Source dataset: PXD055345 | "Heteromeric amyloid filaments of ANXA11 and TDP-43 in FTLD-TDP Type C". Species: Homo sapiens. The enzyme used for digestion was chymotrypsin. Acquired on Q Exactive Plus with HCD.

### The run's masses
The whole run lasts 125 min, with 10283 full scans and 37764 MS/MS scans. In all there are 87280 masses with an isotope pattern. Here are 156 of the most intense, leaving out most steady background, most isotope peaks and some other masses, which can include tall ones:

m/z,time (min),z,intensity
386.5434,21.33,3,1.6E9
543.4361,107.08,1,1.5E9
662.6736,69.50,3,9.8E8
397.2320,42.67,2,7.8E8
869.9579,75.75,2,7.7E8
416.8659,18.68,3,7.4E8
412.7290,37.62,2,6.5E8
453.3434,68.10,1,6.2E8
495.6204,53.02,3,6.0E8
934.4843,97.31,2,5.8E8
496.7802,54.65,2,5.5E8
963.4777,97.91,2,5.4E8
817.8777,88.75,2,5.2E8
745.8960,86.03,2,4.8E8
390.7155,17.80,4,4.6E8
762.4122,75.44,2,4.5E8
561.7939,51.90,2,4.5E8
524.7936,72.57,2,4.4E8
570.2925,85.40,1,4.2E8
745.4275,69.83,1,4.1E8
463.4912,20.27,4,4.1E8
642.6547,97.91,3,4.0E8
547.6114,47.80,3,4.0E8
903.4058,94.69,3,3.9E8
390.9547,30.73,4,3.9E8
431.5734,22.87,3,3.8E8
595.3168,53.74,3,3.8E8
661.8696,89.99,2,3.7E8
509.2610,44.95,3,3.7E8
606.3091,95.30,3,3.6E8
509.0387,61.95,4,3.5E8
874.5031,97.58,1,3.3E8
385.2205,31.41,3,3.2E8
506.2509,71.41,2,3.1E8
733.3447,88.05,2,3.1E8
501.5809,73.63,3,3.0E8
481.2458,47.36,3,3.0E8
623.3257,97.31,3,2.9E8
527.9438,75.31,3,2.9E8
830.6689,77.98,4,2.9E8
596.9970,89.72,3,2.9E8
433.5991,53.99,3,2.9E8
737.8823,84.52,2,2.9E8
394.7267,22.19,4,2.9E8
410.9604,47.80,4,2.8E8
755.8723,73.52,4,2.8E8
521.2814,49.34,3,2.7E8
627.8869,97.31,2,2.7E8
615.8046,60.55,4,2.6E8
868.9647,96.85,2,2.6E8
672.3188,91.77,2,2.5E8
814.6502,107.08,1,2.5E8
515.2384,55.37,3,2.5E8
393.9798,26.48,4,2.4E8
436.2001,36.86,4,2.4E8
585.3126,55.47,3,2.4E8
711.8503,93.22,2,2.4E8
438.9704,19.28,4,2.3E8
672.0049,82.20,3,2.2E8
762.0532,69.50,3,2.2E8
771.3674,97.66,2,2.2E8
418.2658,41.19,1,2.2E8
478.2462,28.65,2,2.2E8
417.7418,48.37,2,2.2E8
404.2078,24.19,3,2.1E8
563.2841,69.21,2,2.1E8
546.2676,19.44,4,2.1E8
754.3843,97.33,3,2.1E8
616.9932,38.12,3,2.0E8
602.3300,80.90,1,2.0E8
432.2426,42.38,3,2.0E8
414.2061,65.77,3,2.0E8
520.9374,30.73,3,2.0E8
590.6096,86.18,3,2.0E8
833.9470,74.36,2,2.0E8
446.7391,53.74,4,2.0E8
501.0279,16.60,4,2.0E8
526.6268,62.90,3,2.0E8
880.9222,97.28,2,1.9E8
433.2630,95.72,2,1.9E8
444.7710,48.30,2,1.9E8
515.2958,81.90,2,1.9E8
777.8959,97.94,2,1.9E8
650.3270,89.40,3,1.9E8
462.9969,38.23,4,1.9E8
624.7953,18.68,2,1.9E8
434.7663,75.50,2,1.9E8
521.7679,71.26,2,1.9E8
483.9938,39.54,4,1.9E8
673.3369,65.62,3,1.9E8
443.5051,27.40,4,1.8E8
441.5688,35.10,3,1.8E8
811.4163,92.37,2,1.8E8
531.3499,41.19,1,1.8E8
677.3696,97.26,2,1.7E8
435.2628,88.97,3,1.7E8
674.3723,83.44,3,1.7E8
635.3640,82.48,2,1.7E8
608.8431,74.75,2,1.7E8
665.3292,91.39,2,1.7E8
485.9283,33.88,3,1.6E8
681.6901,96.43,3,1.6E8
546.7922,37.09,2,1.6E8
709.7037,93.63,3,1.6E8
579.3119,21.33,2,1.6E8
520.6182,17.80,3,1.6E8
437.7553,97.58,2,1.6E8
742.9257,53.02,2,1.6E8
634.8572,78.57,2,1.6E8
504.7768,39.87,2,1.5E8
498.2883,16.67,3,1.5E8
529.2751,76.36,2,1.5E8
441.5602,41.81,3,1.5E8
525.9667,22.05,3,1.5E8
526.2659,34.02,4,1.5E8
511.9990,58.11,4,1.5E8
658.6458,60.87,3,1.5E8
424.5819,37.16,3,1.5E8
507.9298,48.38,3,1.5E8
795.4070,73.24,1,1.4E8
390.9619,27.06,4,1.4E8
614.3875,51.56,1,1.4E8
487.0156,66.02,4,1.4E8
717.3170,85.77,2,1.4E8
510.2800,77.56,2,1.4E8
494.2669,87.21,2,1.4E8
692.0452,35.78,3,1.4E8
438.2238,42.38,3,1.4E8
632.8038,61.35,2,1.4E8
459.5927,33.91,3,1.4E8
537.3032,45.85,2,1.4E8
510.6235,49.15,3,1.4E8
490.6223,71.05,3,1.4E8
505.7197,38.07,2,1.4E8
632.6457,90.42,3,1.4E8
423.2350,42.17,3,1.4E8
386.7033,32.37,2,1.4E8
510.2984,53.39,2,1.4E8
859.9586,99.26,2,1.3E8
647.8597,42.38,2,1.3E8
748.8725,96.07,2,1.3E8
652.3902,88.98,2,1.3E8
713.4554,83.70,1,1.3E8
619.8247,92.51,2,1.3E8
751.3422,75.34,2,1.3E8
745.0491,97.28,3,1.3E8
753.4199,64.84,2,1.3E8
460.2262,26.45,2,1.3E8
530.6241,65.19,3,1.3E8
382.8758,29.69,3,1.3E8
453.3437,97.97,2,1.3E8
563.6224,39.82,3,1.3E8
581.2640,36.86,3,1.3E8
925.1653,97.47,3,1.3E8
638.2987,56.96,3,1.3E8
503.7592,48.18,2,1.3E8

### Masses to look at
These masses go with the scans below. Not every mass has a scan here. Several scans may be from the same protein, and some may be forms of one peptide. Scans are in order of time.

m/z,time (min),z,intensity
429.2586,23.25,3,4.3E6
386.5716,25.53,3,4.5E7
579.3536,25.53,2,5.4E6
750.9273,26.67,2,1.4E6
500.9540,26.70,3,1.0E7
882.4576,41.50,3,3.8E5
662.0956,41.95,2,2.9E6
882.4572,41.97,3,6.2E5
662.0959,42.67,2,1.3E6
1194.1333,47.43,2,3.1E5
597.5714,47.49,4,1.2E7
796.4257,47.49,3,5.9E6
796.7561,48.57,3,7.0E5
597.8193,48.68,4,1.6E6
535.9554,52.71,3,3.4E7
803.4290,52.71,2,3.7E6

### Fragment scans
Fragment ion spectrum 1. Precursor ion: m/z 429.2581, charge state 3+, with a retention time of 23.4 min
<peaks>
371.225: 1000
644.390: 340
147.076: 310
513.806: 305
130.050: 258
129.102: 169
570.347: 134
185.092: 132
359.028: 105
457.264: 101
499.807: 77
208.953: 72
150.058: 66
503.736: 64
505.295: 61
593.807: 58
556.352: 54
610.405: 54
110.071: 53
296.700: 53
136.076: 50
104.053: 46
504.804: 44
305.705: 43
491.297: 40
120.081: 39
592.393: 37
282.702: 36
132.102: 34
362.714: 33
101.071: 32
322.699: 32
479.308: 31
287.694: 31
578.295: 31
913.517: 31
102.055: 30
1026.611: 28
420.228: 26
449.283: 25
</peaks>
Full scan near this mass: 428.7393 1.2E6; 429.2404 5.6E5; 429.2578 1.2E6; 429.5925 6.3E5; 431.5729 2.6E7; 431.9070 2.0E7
Plausible peptides:
  KQRKTAAELLQ - 85%
Source protein: Septin-6 (SEPTIN6, Q14141)
Peaks accounted for:
<peaks>
371.225: 1000 none
644.390: 340 none
147.076: 310 y1
513.806: 305 b9 2+
130.050: 258 y1-NH3
129.102: 169 none
570.347: 134 b10 2+
185.092: 132 none
359.028: 105 none
457.264: 101 b8 2+
499.807: 77 none
208.953: 72 none
150.058: 66 none
503.736: 64 none
505.295: 61 b9-NH3 2+
593.807: 58 none
556.352: 54 none
610.405: 54 none
110.071: 53 none
296.700: 53 none
136.076: 50 none
104.053: 46 none
504.804: 44 b9-H2O 2+
305.705: 43 none
491.297: 40 none
120.081: 39 b2-H2O 2+
592.393: 37 none
282.702: 36 none
132.102: 34 none
362.714: 33 none
101.071: 32 immonium Q
322.699: 32 none
479.308: 31 none
287.694: 31 none
578.295: 31 none
913.517: 31 b8
102.055: 30 immonium E
1026.611: 28 b9
420.228: 26 none
449.283: 25 none
</peaks>

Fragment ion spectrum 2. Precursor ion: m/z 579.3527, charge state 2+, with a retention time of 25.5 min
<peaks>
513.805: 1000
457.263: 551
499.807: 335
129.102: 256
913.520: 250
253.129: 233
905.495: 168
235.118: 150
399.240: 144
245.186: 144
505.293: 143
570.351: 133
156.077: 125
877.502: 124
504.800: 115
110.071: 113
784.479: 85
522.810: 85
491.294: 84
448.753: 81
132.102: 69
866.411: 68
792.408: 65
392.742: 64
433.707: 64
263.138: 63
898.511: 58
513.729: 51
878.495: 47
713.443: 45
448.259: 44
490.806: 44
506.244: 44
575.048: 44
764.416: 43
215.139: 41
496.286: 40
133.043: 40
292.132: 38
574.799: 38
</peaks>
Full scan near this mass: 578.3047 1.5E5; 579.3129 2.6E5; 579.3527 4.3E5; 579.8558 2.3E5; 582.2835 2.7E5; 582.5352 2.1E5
Compared with scan 1, the neutral mass is about 128.06 Da lighter. Shared peaks include that scan's b8, b8 2+ and b9 2+.
Plausible peptides:
  KQRKTAAELL - 90%
Source protein: Septin-6 (SEPTIN6, Q14141)
Peaks accounted for:
<peaks>
513.805: 1000 b9 2+
457.263: 551 b8 2+
499.807: 335 none
129.102: 256 none
913.520: 250 b8
253.129: 233 none
905.495: 168 none
235.118: 150 none
399.240: 144 none
245.186: 144 y2
505.293: 143 b9-NH3 2+
570.351: 133 prec-H2O 2+
156.077: 125 none
877.502: 124 none
504.800: 115 b9-H2O 2+
110.071: 113 none
784.479: 85 b7
522.810: 85 none
491.294: 84 none
448.753: 81 b8-NH3 2+
132.102: 69 y1
866.411: 68 none
792.408: 65 none
392.742: 64 b7 2+
433.707: 64 none
263.138: 63 none
898.511: 58 none
513.729: 51 none
878.495: 47 none
713.443: 45 b6
448.259: 44 b8-H2O 2+
490.806: 44 none
506.244: 44 none
575.048: 44 none
764.416: 43 none
215.139: 41 none
496.286: 40 none
133.043: 40 none
292.132: 38 none
574.799: 38 none
</peaks>

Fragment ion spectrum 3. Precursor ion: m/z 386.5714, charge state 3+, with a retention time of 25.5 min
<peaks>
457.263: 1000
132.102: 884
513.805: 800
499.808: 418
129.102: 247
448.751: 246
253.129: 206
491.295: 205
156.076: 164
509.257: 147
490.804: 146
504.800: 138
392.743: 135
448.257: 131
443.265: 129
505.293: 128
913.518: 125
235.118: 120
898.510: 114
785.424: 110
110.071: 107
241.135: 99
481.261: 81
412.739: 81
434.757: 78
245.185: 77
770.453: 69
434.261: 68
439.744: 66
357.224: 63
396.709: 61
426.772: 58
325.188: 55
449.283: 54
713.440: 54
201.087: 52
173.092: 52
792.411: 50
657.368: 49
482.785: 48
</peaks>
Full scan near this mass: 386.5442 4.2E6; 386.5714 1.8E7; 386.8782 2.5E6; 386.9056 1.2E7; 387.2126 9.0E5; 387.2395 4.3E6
Same neutral mass as scan 2, in a different charge state and at about the same time. The peaks in common include that scan's b6, b7 2+, b8, b8 2+, b9 2+, y1 and y2.
Plausible peptides:
  KQRKTAAELL - 90%
Source protein: Septin-6 (SEPTIN6, Q14141)
Peaks accounted for:
<peaks>
457.263: 1000 b8 2+
132.102: 884 y1
513.805: 800 b9 2+
499.808: 418 none
129.102: 247 none
448.751: 246 b8-NH3 2+
253.129: 206 none
491.295: 205 none
156.076: 164 none
509.257: 147 none
490.804: 146 none
504.800: 138 b9-H2O 2+
392.743: 135 b7 2+
448.257: 131 b8-H2O 2+
443.265: 129 none
505.293: 128 b9-NH3 2+
913.518: 125 b8
235.118: 120 none
898.510: 114 none
785.424: 110 none
110.071: 107 none
241.135: 99 none
481.261: 81 none
412.739: 81 none
434.757: 78 none
245.185: 77 y2
770.453: 69 none
434.261: 68 none
439.744: 66 none
357.224: 63 b6 2+
396.709: 61 none
426.772: 58 none
325.188: 55 none
449.283: 54 none
713.440: 54 b6
201.087: 52 internal-AE
173.092: 52 internal-TA
792.411: 50 none
657.368: 49 none
482.785: 48 none
</peaks>

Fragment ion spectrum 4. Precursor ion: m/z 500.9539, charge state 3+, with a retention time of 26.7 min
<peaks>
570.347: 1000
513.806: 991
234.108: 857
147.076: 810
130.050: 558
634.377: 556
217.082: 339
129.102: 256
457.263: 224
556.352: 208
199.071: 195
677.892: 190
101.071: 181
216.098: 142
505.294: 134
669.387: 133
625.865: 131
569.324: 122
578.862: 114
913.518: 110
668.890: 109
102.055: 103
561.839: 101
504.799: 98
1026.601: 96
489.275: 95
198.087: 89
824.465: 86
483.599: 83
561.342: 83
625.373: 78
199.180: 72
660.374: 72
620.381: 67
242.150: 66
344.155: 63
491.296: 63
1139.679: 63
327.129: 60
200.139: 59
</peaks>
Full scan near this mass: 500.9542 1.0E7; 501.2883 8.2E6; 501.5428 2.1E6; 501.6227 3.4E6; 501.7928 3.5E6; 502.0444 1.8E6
Against scan 1, the neutral mass is about 215.09 Da heavier. Recurring here: scan 1's b8, b8 2+, b9, b9 2+, b10 2+ and y1.
Plausible peptides:
  KQRKTAAELLQSQ - 90%
Source protein: Septin-6 (SEPTIN6, Q14141)
Peaks accounted for:
<peaks>
570.347: 1000 b10 2+
513.806: 991 b9 2+
234.108: 857 y2
147.076: 810 y1
130.050: 558 y1-NH3
634.377: 556 b11 2+
217.082: 339 y2-NH3
129.102: 256 none
457.263: 224 b8 2+
556.352: 208 none
199.071: 195 none
677.892: 190 b12 2+
101.071: 181 immonium Q
216.098: 142 y2-H2O
505.294: 134 b9-NH3 2+
669.387: 133 b12-H2O 2+ isotope
625.865: 131 b11-NH3 2+
569.324: 122 none
578.862: 114 none
913.518: 110 b8
668.890: 109 b12-H2O 2+
102.055: 103 immonium E
561.839: 101 b10-NH3 2+
504.799: 98 b9-H2O 2+
1026.601: 96 b9
489.275: 95 none
198.087: 89 none
824.465: 86 none
483.599: 83 none
561.342: 83 b10-H2O 2+
625.373: 78 b5-NH3
199.180: 72 none
660.374: 72 none
620.381: 67 none
242.150: 66 internal-LQ
344.155: 63 y3-H2O
491.296: 63 none
1139.679: 63 b10
327.129: 60 none
200.139: 59 none
</peaks>

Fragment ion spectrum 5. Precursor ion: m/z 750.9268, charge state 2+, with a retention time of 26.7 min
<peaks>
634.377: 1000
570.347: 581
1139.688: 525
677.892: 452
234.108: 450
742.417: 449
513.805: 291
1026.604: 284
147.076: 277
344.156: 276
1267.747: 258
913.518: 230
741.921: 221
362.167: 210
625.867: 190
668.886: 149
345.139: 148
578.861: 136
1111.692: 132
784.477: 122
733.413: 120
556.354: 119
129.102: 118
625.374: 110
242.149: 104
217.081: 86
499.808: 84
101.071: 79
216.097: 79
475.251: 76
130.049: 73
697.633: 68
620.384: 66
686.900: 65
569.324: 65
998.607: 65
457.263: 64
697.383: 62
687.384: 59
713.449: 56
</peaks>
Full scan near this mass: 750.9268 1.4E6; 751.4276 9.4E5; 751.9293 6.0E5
The same neutral mass as scan 4, in a different charge state and at about the same time. Recurring here: that scan's b9, b9 2+, b10, b10 2+, b11 2+, b12 2+, y1 and y2.
Plausible peptides:
  KQRKTAAELLQSQ - 99%
Source protein: Septin-6 (SEPTIN6, Q14141)
Peaks accounted for:
<peaks>
634.377: 1000 b11 2+
570.347: 581 b10 2+
1139.688: 525 b10
677.892: 452 b12 2+
234.108: 450 y2
742.417: 449 prec-NH3 2+
513.805: 291 b9 2+
1026.604: 284 b9
147.076: 277 y1
344.156: 276 y3-H2O
1267.747: 258 b11
913.518: 230 b8
741.921: 221 prec-H2O 2+
362.167: 210 y3
625.867: 190 b11-NH3 2+
668.886: 149 b12-H2O 2+
345.139: 148 y3-NH3
578.861: 136 none
1111.692: 132 a10
784.477: 122 b7
733.413: 120 none
556.354: 119 none
129.102: 118 none
625.374: 110 b5-NH3
242.149: 104 internal-LQ
217.081: 86 y2-NH3
499.808: 84 none
101.071: 79 immonium Q
216.097: 79 y2-H2O
475.251: 76 y4
130.049: 73 y1-NH3
697.633: 68 none
620.384: 66 none
686.900: 65 none
569.324: 65 none
998.607: 65 a9
457.263: 64 b8 2+
697.383: 62 none
687.384: 59 none
713.449: 56 none
</peaks>

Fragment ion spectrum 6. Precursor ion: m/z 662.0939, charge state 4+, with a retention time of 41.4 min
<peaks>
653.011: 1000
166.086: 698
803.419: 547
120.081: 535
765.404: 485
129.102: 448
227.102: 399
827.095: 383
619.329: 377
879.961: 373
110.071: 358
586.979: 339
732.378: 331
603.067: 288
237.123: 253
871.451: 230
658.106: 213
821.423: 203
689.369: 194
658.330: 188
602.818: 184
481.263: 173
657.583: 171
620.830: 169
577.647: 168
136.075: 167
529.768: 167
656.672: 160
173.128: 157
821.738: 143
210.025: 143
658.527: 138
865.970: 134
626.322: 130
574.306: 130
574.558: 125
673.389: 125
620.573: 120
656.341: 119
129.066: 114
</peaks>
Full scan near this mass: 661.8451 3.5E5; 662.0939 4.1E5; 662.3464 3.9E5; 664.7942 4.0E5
Plausible peptides:
  HQDEKKKLEDKKKSLDDEVNAF with an M+1 precursor - 75%
  HQDEKKKLEDKKKSLDDEVN[+0.9840]AF - 10%
A deamidated peptide is hard to tell from a heavier isotope of the unmodified one.
Source protein: Septin-6 (SEPTIN6, Q14141)
Peaks accounted for (first sequence):
<peaks>
653.011: 1000 none
166.086: 698 y1
803.419: 547 b20 3+
120.081: 535 immonium F
765.404: 485 b19 3+
129.102: 448 none
227.102: 399 none
827.095: 383 b21 3+
619.329: 377 none
879.961: 373 none
110.071: 358 immonium H
586.979: 339 none
732.378: 331 b18 3+
603.067: 288 none
237.123: 253 y2
871.451: 230 none
658.106: 213 none
821.423: 203 none
689.369: 194 b17 3+
658.330: 188 none
602.818: 184 none
481.263: 173 none
657.583: 171 prec-NH3 4+
620.830: 169 none
577.647: 168 none
136.075: 167 none
529.768: 167 none
656.672: 160 none
173.128: 157 none
821.738: 143 none
210.025: 143 none
658.527: 138 none
865.970: 134 none
626.322: 130 b10 2+
574.306: 130 none
574.558: 125 none
673.389: 125 none
620.573: 120 none
656.341: 119 none
129.066: 114 none
</peaks>

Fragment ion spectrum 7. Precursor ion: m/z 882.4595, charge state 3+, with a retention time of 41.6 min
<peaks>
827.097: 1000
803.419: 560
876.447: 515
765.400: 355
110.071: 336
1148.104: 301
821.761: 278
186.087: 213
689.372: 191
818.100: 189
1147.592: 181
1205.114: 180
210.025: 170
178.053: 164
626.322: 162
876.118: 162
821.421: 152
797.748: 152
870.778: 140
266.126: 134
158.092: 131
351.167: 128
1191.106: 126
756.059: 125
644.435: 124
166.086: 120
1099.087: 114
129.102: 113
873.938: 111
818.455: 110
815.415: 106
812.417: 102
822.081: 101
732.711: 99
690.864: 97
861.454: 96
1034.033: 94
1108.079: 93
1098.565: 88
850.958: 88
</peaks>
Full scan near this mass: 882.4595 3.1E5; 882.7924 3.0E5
Plausible peptides:
  HQDEKKKLEDKKKSLDDEVNAF with an M+1 precursor - 60%
Source protein: Septin-6 (SEPTIN6, Q14141), if the peptide is right
Peaks accounted for:
<peaks>
827.097: 1000 none
803.419: 560 none
876.447: 515 prec-NH3 3+
765.400: 355 none
110.071: 336 immonium H
1148.104: 301 b19 2+ isotope
821.761: 278 none
186.087: 213 none
689.372: 191 none
818.100: 189 none
1147.592: 181 b19 2+
1205.114: 180 none
210.025: 170 none
178.053: 164 none
626.322: 162 b10 2+
876.118: 162 prec-H2O 3+
821.421: 152 none
797.748: 152 none
870.778: 140 none
266.126: 134 b2
158.092: 131 none
351.167: 128 y3
1191.106: 126 none
756.059: 125 none
644.435: 124 none
166.086: 120 y1
1099.087: 114 none
129.102: 113 none
873.938: 111 none
818.455: 110 b13 2+
815.415: 106 none
812.417: 102 none
822.081: 101 none
732.711: 99 none
690.864: 97 none
861.454: 96 none
1034.033: 94 none
1108.079: 93 none
1098.565: 88 none
850.958: 88 none
</peaks>

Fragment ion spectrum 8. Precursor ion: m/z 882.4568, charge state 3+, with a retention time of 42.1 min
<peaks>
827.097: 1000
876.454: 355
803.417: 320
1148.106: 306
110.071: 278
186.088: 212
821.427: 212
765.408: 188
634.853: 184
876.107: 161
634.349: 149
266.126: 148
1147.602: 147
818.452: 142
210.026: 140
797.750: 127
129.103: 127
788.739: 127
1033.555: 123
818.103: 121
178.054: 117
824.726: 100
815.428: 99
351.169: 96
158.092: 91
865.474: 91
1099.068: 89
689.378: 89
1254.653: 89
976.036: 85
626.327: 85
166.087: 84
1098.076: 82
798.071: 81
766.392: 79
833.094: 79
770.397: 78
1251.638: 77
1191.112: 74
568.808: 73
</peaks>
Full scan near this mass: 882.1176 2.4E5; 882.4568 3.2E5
Plausible peptides:
  HQDEKKKLEDKKKSLDDEVNAF with an M+1 precursor - 90%
Source protein: Septin-6 (SEPTIN6, Q14141)
Peaks accounted for:
<peaks>
827.097: 1000 none
876.454: 355 prec-NH3 3+
803.417: 320 none
1148.106: 306 b19 2+ isotope
110.071: 278 immonium H
186.088: 212 none
821.427: 212 none
765.408: 188 none
634.853: 184 none
876.107: 161 none
634.349: 149 none
266.126: 148 b2
1147.602: 147 b19 2+
818.452: 142 none
210.026: 140 none
797.750: 127 none
129.103: 127 none
788.739: 127 none
1033.555: 123 b17 2+
818.103: 121 none
178.054: 117 none
824.726: 100 none
815.428: 99 none
351.169: 96 y3
158.092: 91 none
865.474: 91 none
1099.068: 89 none
689.378: 89 none
1254.653: 89 none
976.036: 85 b16 2+
626.327: 85 b10 2+
166.087: 84 y1
1098.076: 82 b18 2+
798.071: 81 none
766.392: 79 b6
833.094: 79 none
770.397: 78 none
1251.638: 77 b10
1191.112: 74 none
568.808: 73 b9 2+
</peaks>

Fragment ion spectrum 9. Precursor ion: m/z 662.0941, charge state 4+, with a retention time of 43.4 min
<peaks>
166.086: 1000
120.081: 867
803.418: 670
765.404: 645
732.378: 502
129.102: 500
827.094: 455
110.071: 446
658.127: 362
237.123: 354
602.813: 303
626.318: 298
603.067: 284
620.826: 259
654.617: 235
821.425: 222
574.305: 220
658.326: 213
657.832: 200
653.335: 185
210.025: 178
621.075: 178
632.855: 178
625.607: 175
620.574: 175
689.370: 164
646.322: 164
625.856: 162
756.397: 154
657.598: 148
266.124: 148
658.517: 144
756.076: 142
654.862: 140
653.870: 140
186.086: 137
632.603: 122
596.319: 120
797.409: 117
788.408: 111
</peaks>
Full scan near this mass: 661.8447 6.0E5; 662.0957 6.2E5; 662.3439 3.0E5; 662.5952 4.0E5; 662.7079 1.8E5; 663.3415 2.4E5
Plausible peptides:
  HQDEKKKLEDKKKSLDDEVNAF with an M+1 precursor - 80%
  HQDEKKKLEDKKKSLDDEVN[+0.9840]AF - 5%
A deamidated peptide is hard to tell from a heavier isotope of the unmodified one.
Source protein: Septin-6 (SEPTIN6, Q14141)
Peaks accounted for (first sequence):
<peaks>
166.086: 1000 y1
120.081: 867 immonium F
803.418: 670 b20 3+
765.404: 645 b19 3+
732.378: 502 b18 3+
129.102: 500 none
827.094: 455 b21 3+
110.071: 446 immonium H
658.127: 362 none
237.123: 354 y2
602.813: 303 none
626.318: 298 b10 2+
603.067: 284 none
620.826: 259 none
654.617: 235 none
821.425: 222 none
574.305: 220 none
658.326: 213 none
657.832: 200 none
653.335: 185 none
210.025: 178 none
621.075: 178 none
632.855: 178 none
625.607: 175 none
620.574: 175 none
689.370: 164 b17 3+
646.322: 164 none
625.856: 162 none
756.397: 154 none
657.598: 148 none
266.124: 148 b2
658.517: 144 none
756.076: 142 none
654.862: 140 none
653.870: 140 none
186.086: 137 internal-NA
632.603: 122 none
596.319: 120 none
797.409: 117 none
788.408: 111 none
</peaks>

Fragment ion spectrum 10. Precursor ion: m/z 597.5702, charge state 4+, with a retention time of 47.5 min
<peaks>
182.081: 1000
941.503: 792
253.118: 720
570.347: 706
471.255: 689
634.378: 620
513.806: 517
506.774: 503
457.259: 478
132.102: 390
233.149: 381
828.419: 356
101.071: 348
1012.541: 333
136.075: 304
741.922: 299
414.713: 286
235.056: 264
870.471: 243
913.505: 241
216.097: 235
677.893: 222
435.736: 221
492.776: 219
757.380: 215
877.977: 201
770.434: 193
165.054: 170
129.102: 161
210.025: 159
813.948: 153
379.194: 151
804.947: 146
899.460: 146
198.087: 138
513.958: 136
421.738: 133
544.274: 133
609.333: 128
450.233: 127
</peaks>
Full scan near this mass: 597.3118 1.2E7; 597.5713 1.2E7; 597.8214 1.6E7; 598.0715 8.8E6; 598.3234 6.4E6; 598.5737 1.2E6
Compared with scan 4, this peptide measures about 886.41 Da heavier. The peaks in common include that scan's b8 2+, b9 2+, b10 2+, b11 2+ and b12 2+.
Plausible peptides:
  KQRKTAAELLQSQGSQAGGSQTL - 99%
Source protein: Septin-6 (SEPTIN6, Q14141)
Peaks accounted for:
<peaks>
182.081: 1000 none
941.503: 792 none
253.118: 720 none
570.347: 706 b10 2+
471.255: 689 none
634.378: 620 b11 2+
513.806: 517 b9 2+
506.774: 503 none
457.259: 478 b8 2+
132.102: 390 y1
233.149: 381 y2
828.419: 356 none
101.071: 348 immonium Q
1012.541: 333 none
136.075: 304 none
741.922: 299 b13 2+
414.713: 286 none
235.056: 264 none
870.471: 243 none
913.505: 241 none
216.097: 235 none
677.893: 222 b12 2+
435.736: 221 none
492.776: 219 none
757.380: 215 none
877.977: 201 b16 2+
770.434: 193 b14 2+
165.054: 170 none
129.102: 161 none
210.025: 159 none
813.948: 153 b15 2+
379.194: 151 none
804.947: 146 b15-H2O 2+
899.460: 146 none
198.087: 138 none
513.958: 136 b14 3+
421.738: 133 none
544.274: 133 y6-H2O
609.333: 128 b17 3+
450.233: 127 none
</peaks>

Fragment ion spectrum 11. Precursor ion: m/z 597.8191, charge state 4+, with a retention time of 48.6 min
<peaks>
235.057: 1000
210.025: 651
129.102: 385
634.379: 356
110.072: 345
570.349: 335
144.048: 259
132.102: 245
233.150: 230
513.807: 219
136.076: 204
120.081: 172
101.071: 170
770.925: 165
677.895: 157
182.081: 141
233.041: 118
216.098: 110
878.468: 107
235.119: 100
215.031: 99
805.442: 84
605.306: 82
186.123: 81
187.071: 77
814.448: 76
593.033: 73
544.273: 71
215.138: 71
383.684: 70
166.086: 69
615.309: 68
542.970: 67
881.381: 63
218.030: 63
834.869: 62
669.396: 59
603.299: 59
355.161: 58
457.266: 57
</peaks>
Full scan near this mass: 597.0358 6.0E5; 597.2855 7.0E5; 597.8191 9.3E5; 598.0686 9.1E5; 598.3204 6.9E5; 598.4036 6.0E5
Relative to scan 10, the neutral mass is about 1.00 Da heavier. Recurring here: that scan's b8 2+, b9 2+, b10 2+, b11 2+, b12 2+, y1 and y2. Shifted by that mass, divided by the ion's charge: that scan's b14 2+ to 770.925, b15 2+ to 814.448, b16 2+ to 878.468.
Plausible peptides:
  KQRKTAAELLQSQ[+0.9840]GSQAGGSQTL - 80%
Source protein: Septin-6 (SEPTIN6, Q14141), if the peptide is right
Peaks accounted for:
<peaks>
235.057: 1000 none
210.025: 651 none
129.102: 385 none
634.379: 356 b11 2+
110.072: 345 none
570.349: 335 b10 2+
144.048: 259 none
132.102: 245 y1
233.150: 230 y2
513.807: 219 b9 2+
136.076: 204 none
120.081: 172 b2-H2O 2+
101.071: 170 immonium Q
770.925: 165 b14 2+
677.895: 157 b12 2+
182.081: 141 none
233.041: 118 none
216.098: 110 none
878.468: 107 b16 2+
235.119: 100 none
215.031: 99 none
805.442: 84 b15-H2O 2+
605.306: 82 none
186.123: 81 none
187.071: 77 none
814.448: 76 b15 2+
593.033: 73 none
544.273: 71 y6-H2O
215.138: 71 y2-H2O
383.684: 70 none
166.086: 69 none
615.309: 68 y7-H2O
542.970: 67 none
881.381: 63 none
218.030: 63 none
834.869: 62 none
669.396: 59 none
603.299: 59 none
355.161: 58 none
457.266: 57 b8 2+
</peaks>

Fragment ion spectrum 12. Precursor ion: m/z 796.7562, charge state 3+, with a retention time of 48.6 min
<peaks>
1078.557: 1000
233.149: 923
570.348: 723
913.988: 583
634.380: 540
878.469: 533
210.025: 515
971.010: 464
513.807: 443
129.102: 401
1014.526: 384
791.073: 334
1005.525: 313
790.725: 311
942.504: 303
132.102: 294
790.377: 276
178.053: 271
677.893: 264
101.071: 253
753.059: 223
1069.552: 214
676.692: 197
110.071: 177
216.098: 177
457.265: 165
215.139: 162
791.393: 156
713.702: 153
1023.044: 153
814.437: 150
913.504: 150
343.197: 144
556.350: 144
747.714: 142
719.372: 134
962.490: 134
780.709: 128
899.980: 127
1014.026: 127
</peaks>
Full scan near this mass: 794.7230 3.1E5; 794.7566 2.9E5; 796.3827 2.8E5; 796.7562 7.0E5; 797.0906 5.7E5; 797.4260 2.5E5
Against scan 10, this peptide measures about 1.00 Da heavier. The peaks in common include scan 10's b8 2+, b9 2+, b10 2+, b11 2+, b12 2+, y1 and y2. Shifted by that mass, divided by the ion's charge: that scan's b15 2+ to 814.437, b16 2+ to 878.469.
Plausible peptides:
  KQRKTAAELLQSQ[+0.9840]GSQAGGSQTL - 80%
  KQRKTAAELLQSQGSQ[+0.9840]AGGSQTL - 10%
The fragments leave the site open.
Source protein: Septin-6 (SEPTIN6, Q14141)
Peaks accounted for (first sequence):
<peaks>
1078.557: 1000 b21 2+
233.149: 923 y2
570.348: 723 b10 2+
913.988: 583 b17 2+
634.380: 540 b11 2+
878.469: 533 b16 2+
210.025: 515 none
971.010: 464 b19 2+
513.807: 443 b9 2+
129.102: 401 none
1014.526: 384 b20 2+
791.073: 334 prec-NH3 3+
1005.525: 313 b20-H2O 2+
790.725: 311 none
942.504: 303 b18 2+
132.102: 294 y1
790.377: 276 none
178.053: 271 none
677.893: 264 b12 2+
101.071: 253 immonium Q
753.059: 223 none
1069.552: 214 b21-H2O 2+
676.692: 197 none
110.071: 177 none
216.098: 177 internal-QS
457.265: 165 b8 2+
215.139: 162 y2-H2O
791.393: 156 none
713.702: 153 none
1023.044: 153 none
814.437: 150 b15 2+
913.504: 150 none
343.197: 144 y3-H2O
556.350: 144 none
747.714: 142 none
719.372: 134 none
962.490: 134 b19-NH3 2+
780.709: 128 none
899.980: 127 none
1014.026: 127 none
</peaks>

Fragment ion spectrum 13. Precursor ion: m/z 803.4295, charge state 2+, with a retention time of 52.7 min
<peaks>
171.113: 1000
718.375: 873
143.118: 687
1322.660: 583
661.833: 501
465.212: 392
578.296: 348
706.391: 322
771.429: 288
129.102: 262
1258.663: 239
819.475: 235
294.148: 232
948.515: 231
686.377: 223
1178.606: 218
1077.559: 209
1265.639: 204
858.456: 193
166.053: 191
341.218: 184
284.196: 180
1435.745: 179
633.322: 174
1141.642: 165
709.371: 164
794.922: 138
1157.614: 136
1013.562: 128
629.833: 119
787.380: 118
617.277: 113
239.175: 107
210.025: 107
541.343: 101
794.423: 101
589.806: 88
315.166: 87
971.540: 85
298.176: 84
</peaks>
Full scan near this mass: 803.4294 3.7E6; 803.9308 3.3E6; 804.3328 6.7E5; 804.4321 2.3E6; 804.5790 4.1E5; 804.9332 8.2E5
Plausible peptides:
  AVIGSTEELKIGNKM[+15.9949] - 99%
Source protein: Septin-6 (SEPTIN6, Q14141)
Peaks accounted for:
<peaks>
171.113: 1000 b2
718.375: 873 y13 2+
143.118: 687 a2
1322.660: 583 y12
661.833: 501 y12 2+
465.212: 392 y4
578.296: 348 y5
706.391: 322 y6
771.429: 288 prec-CH4SO 2+
129.102: 262 none
1258.663: 239 y12-CH4SO
819.475: 235 y7
294.148: 232 y2
948.515: 231 y8
686.377: 223 y13-CH4SO 2+
1178.606: 218 y10
1077.559: 209 y9
1265.639: 204 y11
858.456: 193 none
166.053: 191 y1
341.218: 184 b4
284.196: 180 b3
1435.745: 179 y13
633.322: 174 y11 2+
1141.642: 165 b11
709.371: 164 y13-H2O 2+
794.922: 138 prec-NH3 2+
1157.614: 136 none
1013.562: 128 y9-CH4SO
629.833: 119 y12-CH4SO 2+
787.380: 118 b8
617.277: 113 none
239.175: 107 none
210.025: 107 none
541.343: 101 none
794.423: 101 prec-H2O 2+
589.806: 88 y10 2+
315.166: 87 none
971.540: 85 none
298.176: 84 none
</peaks>

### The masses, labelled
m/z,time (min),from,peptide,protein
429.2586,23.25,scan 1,KQRKTAAELLQ,SEPTIN6
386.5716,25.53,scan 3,KQRKTAAELL,SEPTIN6
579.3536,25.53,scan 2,KQRKTAAELL,SEPTIN6
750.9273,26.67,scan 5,KQRKTAAELLQSQ,SEPTIN6
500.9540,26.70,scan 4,KQRKTAAELLQSQ,SEPTIN6
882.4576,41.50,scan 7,HQDEKKKLEDKKKSLDDEVNAF with an M+1 precursor (uncertain),"SEPTIN6, if the peptide is right"
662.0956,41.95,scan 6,HQDEKKKLEDKKKSLDDEVNAF with an M+1 precursor (uncertain),SEPTIN6
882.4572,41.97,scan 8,HQDEKKKLEDKKKSLDDEVNAF with an M+1 precursor,SEPTIN6
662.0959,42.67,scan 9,HQDEKKKLEDKKKSLDDEVNAF with an M+1 precursor (uncertain),SEPTIN6
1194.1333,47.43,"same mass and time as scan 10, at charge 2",KQRKTAAELLQSQGSQAGGSQTL,SEPTIN6
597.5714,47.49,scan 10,KQRKTAAELLQSQGSQAGGSQTL,SEPTIN6
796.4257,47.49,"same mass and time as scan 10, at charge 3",KQRKTAAELLQSQGSQAGGSQTL,SEPTIN6
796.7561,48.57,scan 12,KQRKTAAELLQSQ[+0.9840]GSQAGGSQTL (site uncertain),SEPTIN6
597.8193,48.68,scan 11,KQRKTAAELLQSQ[+0.9840]GSQAGGSQTL (uncertain),"SEPTIN6, if the peptide is right"
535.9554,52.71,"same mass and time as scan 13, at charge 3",AVIGSTEELKIGNKM[+15.9949],SEPTIN6
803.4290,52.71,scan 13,AVIGSTEELKIGNKM[+15.9949],SEPTIN6

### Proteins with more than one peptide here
- Scans 1, 2, 3, 4, 5, 6, 8, 9, 10, 12 and 13: 6 peptides of Septin-6 (SEPTIN6, Q14141). These scans cover residues 236-250 and 375-419 of its 434 residues. Scans 7 and 11 may belong here too.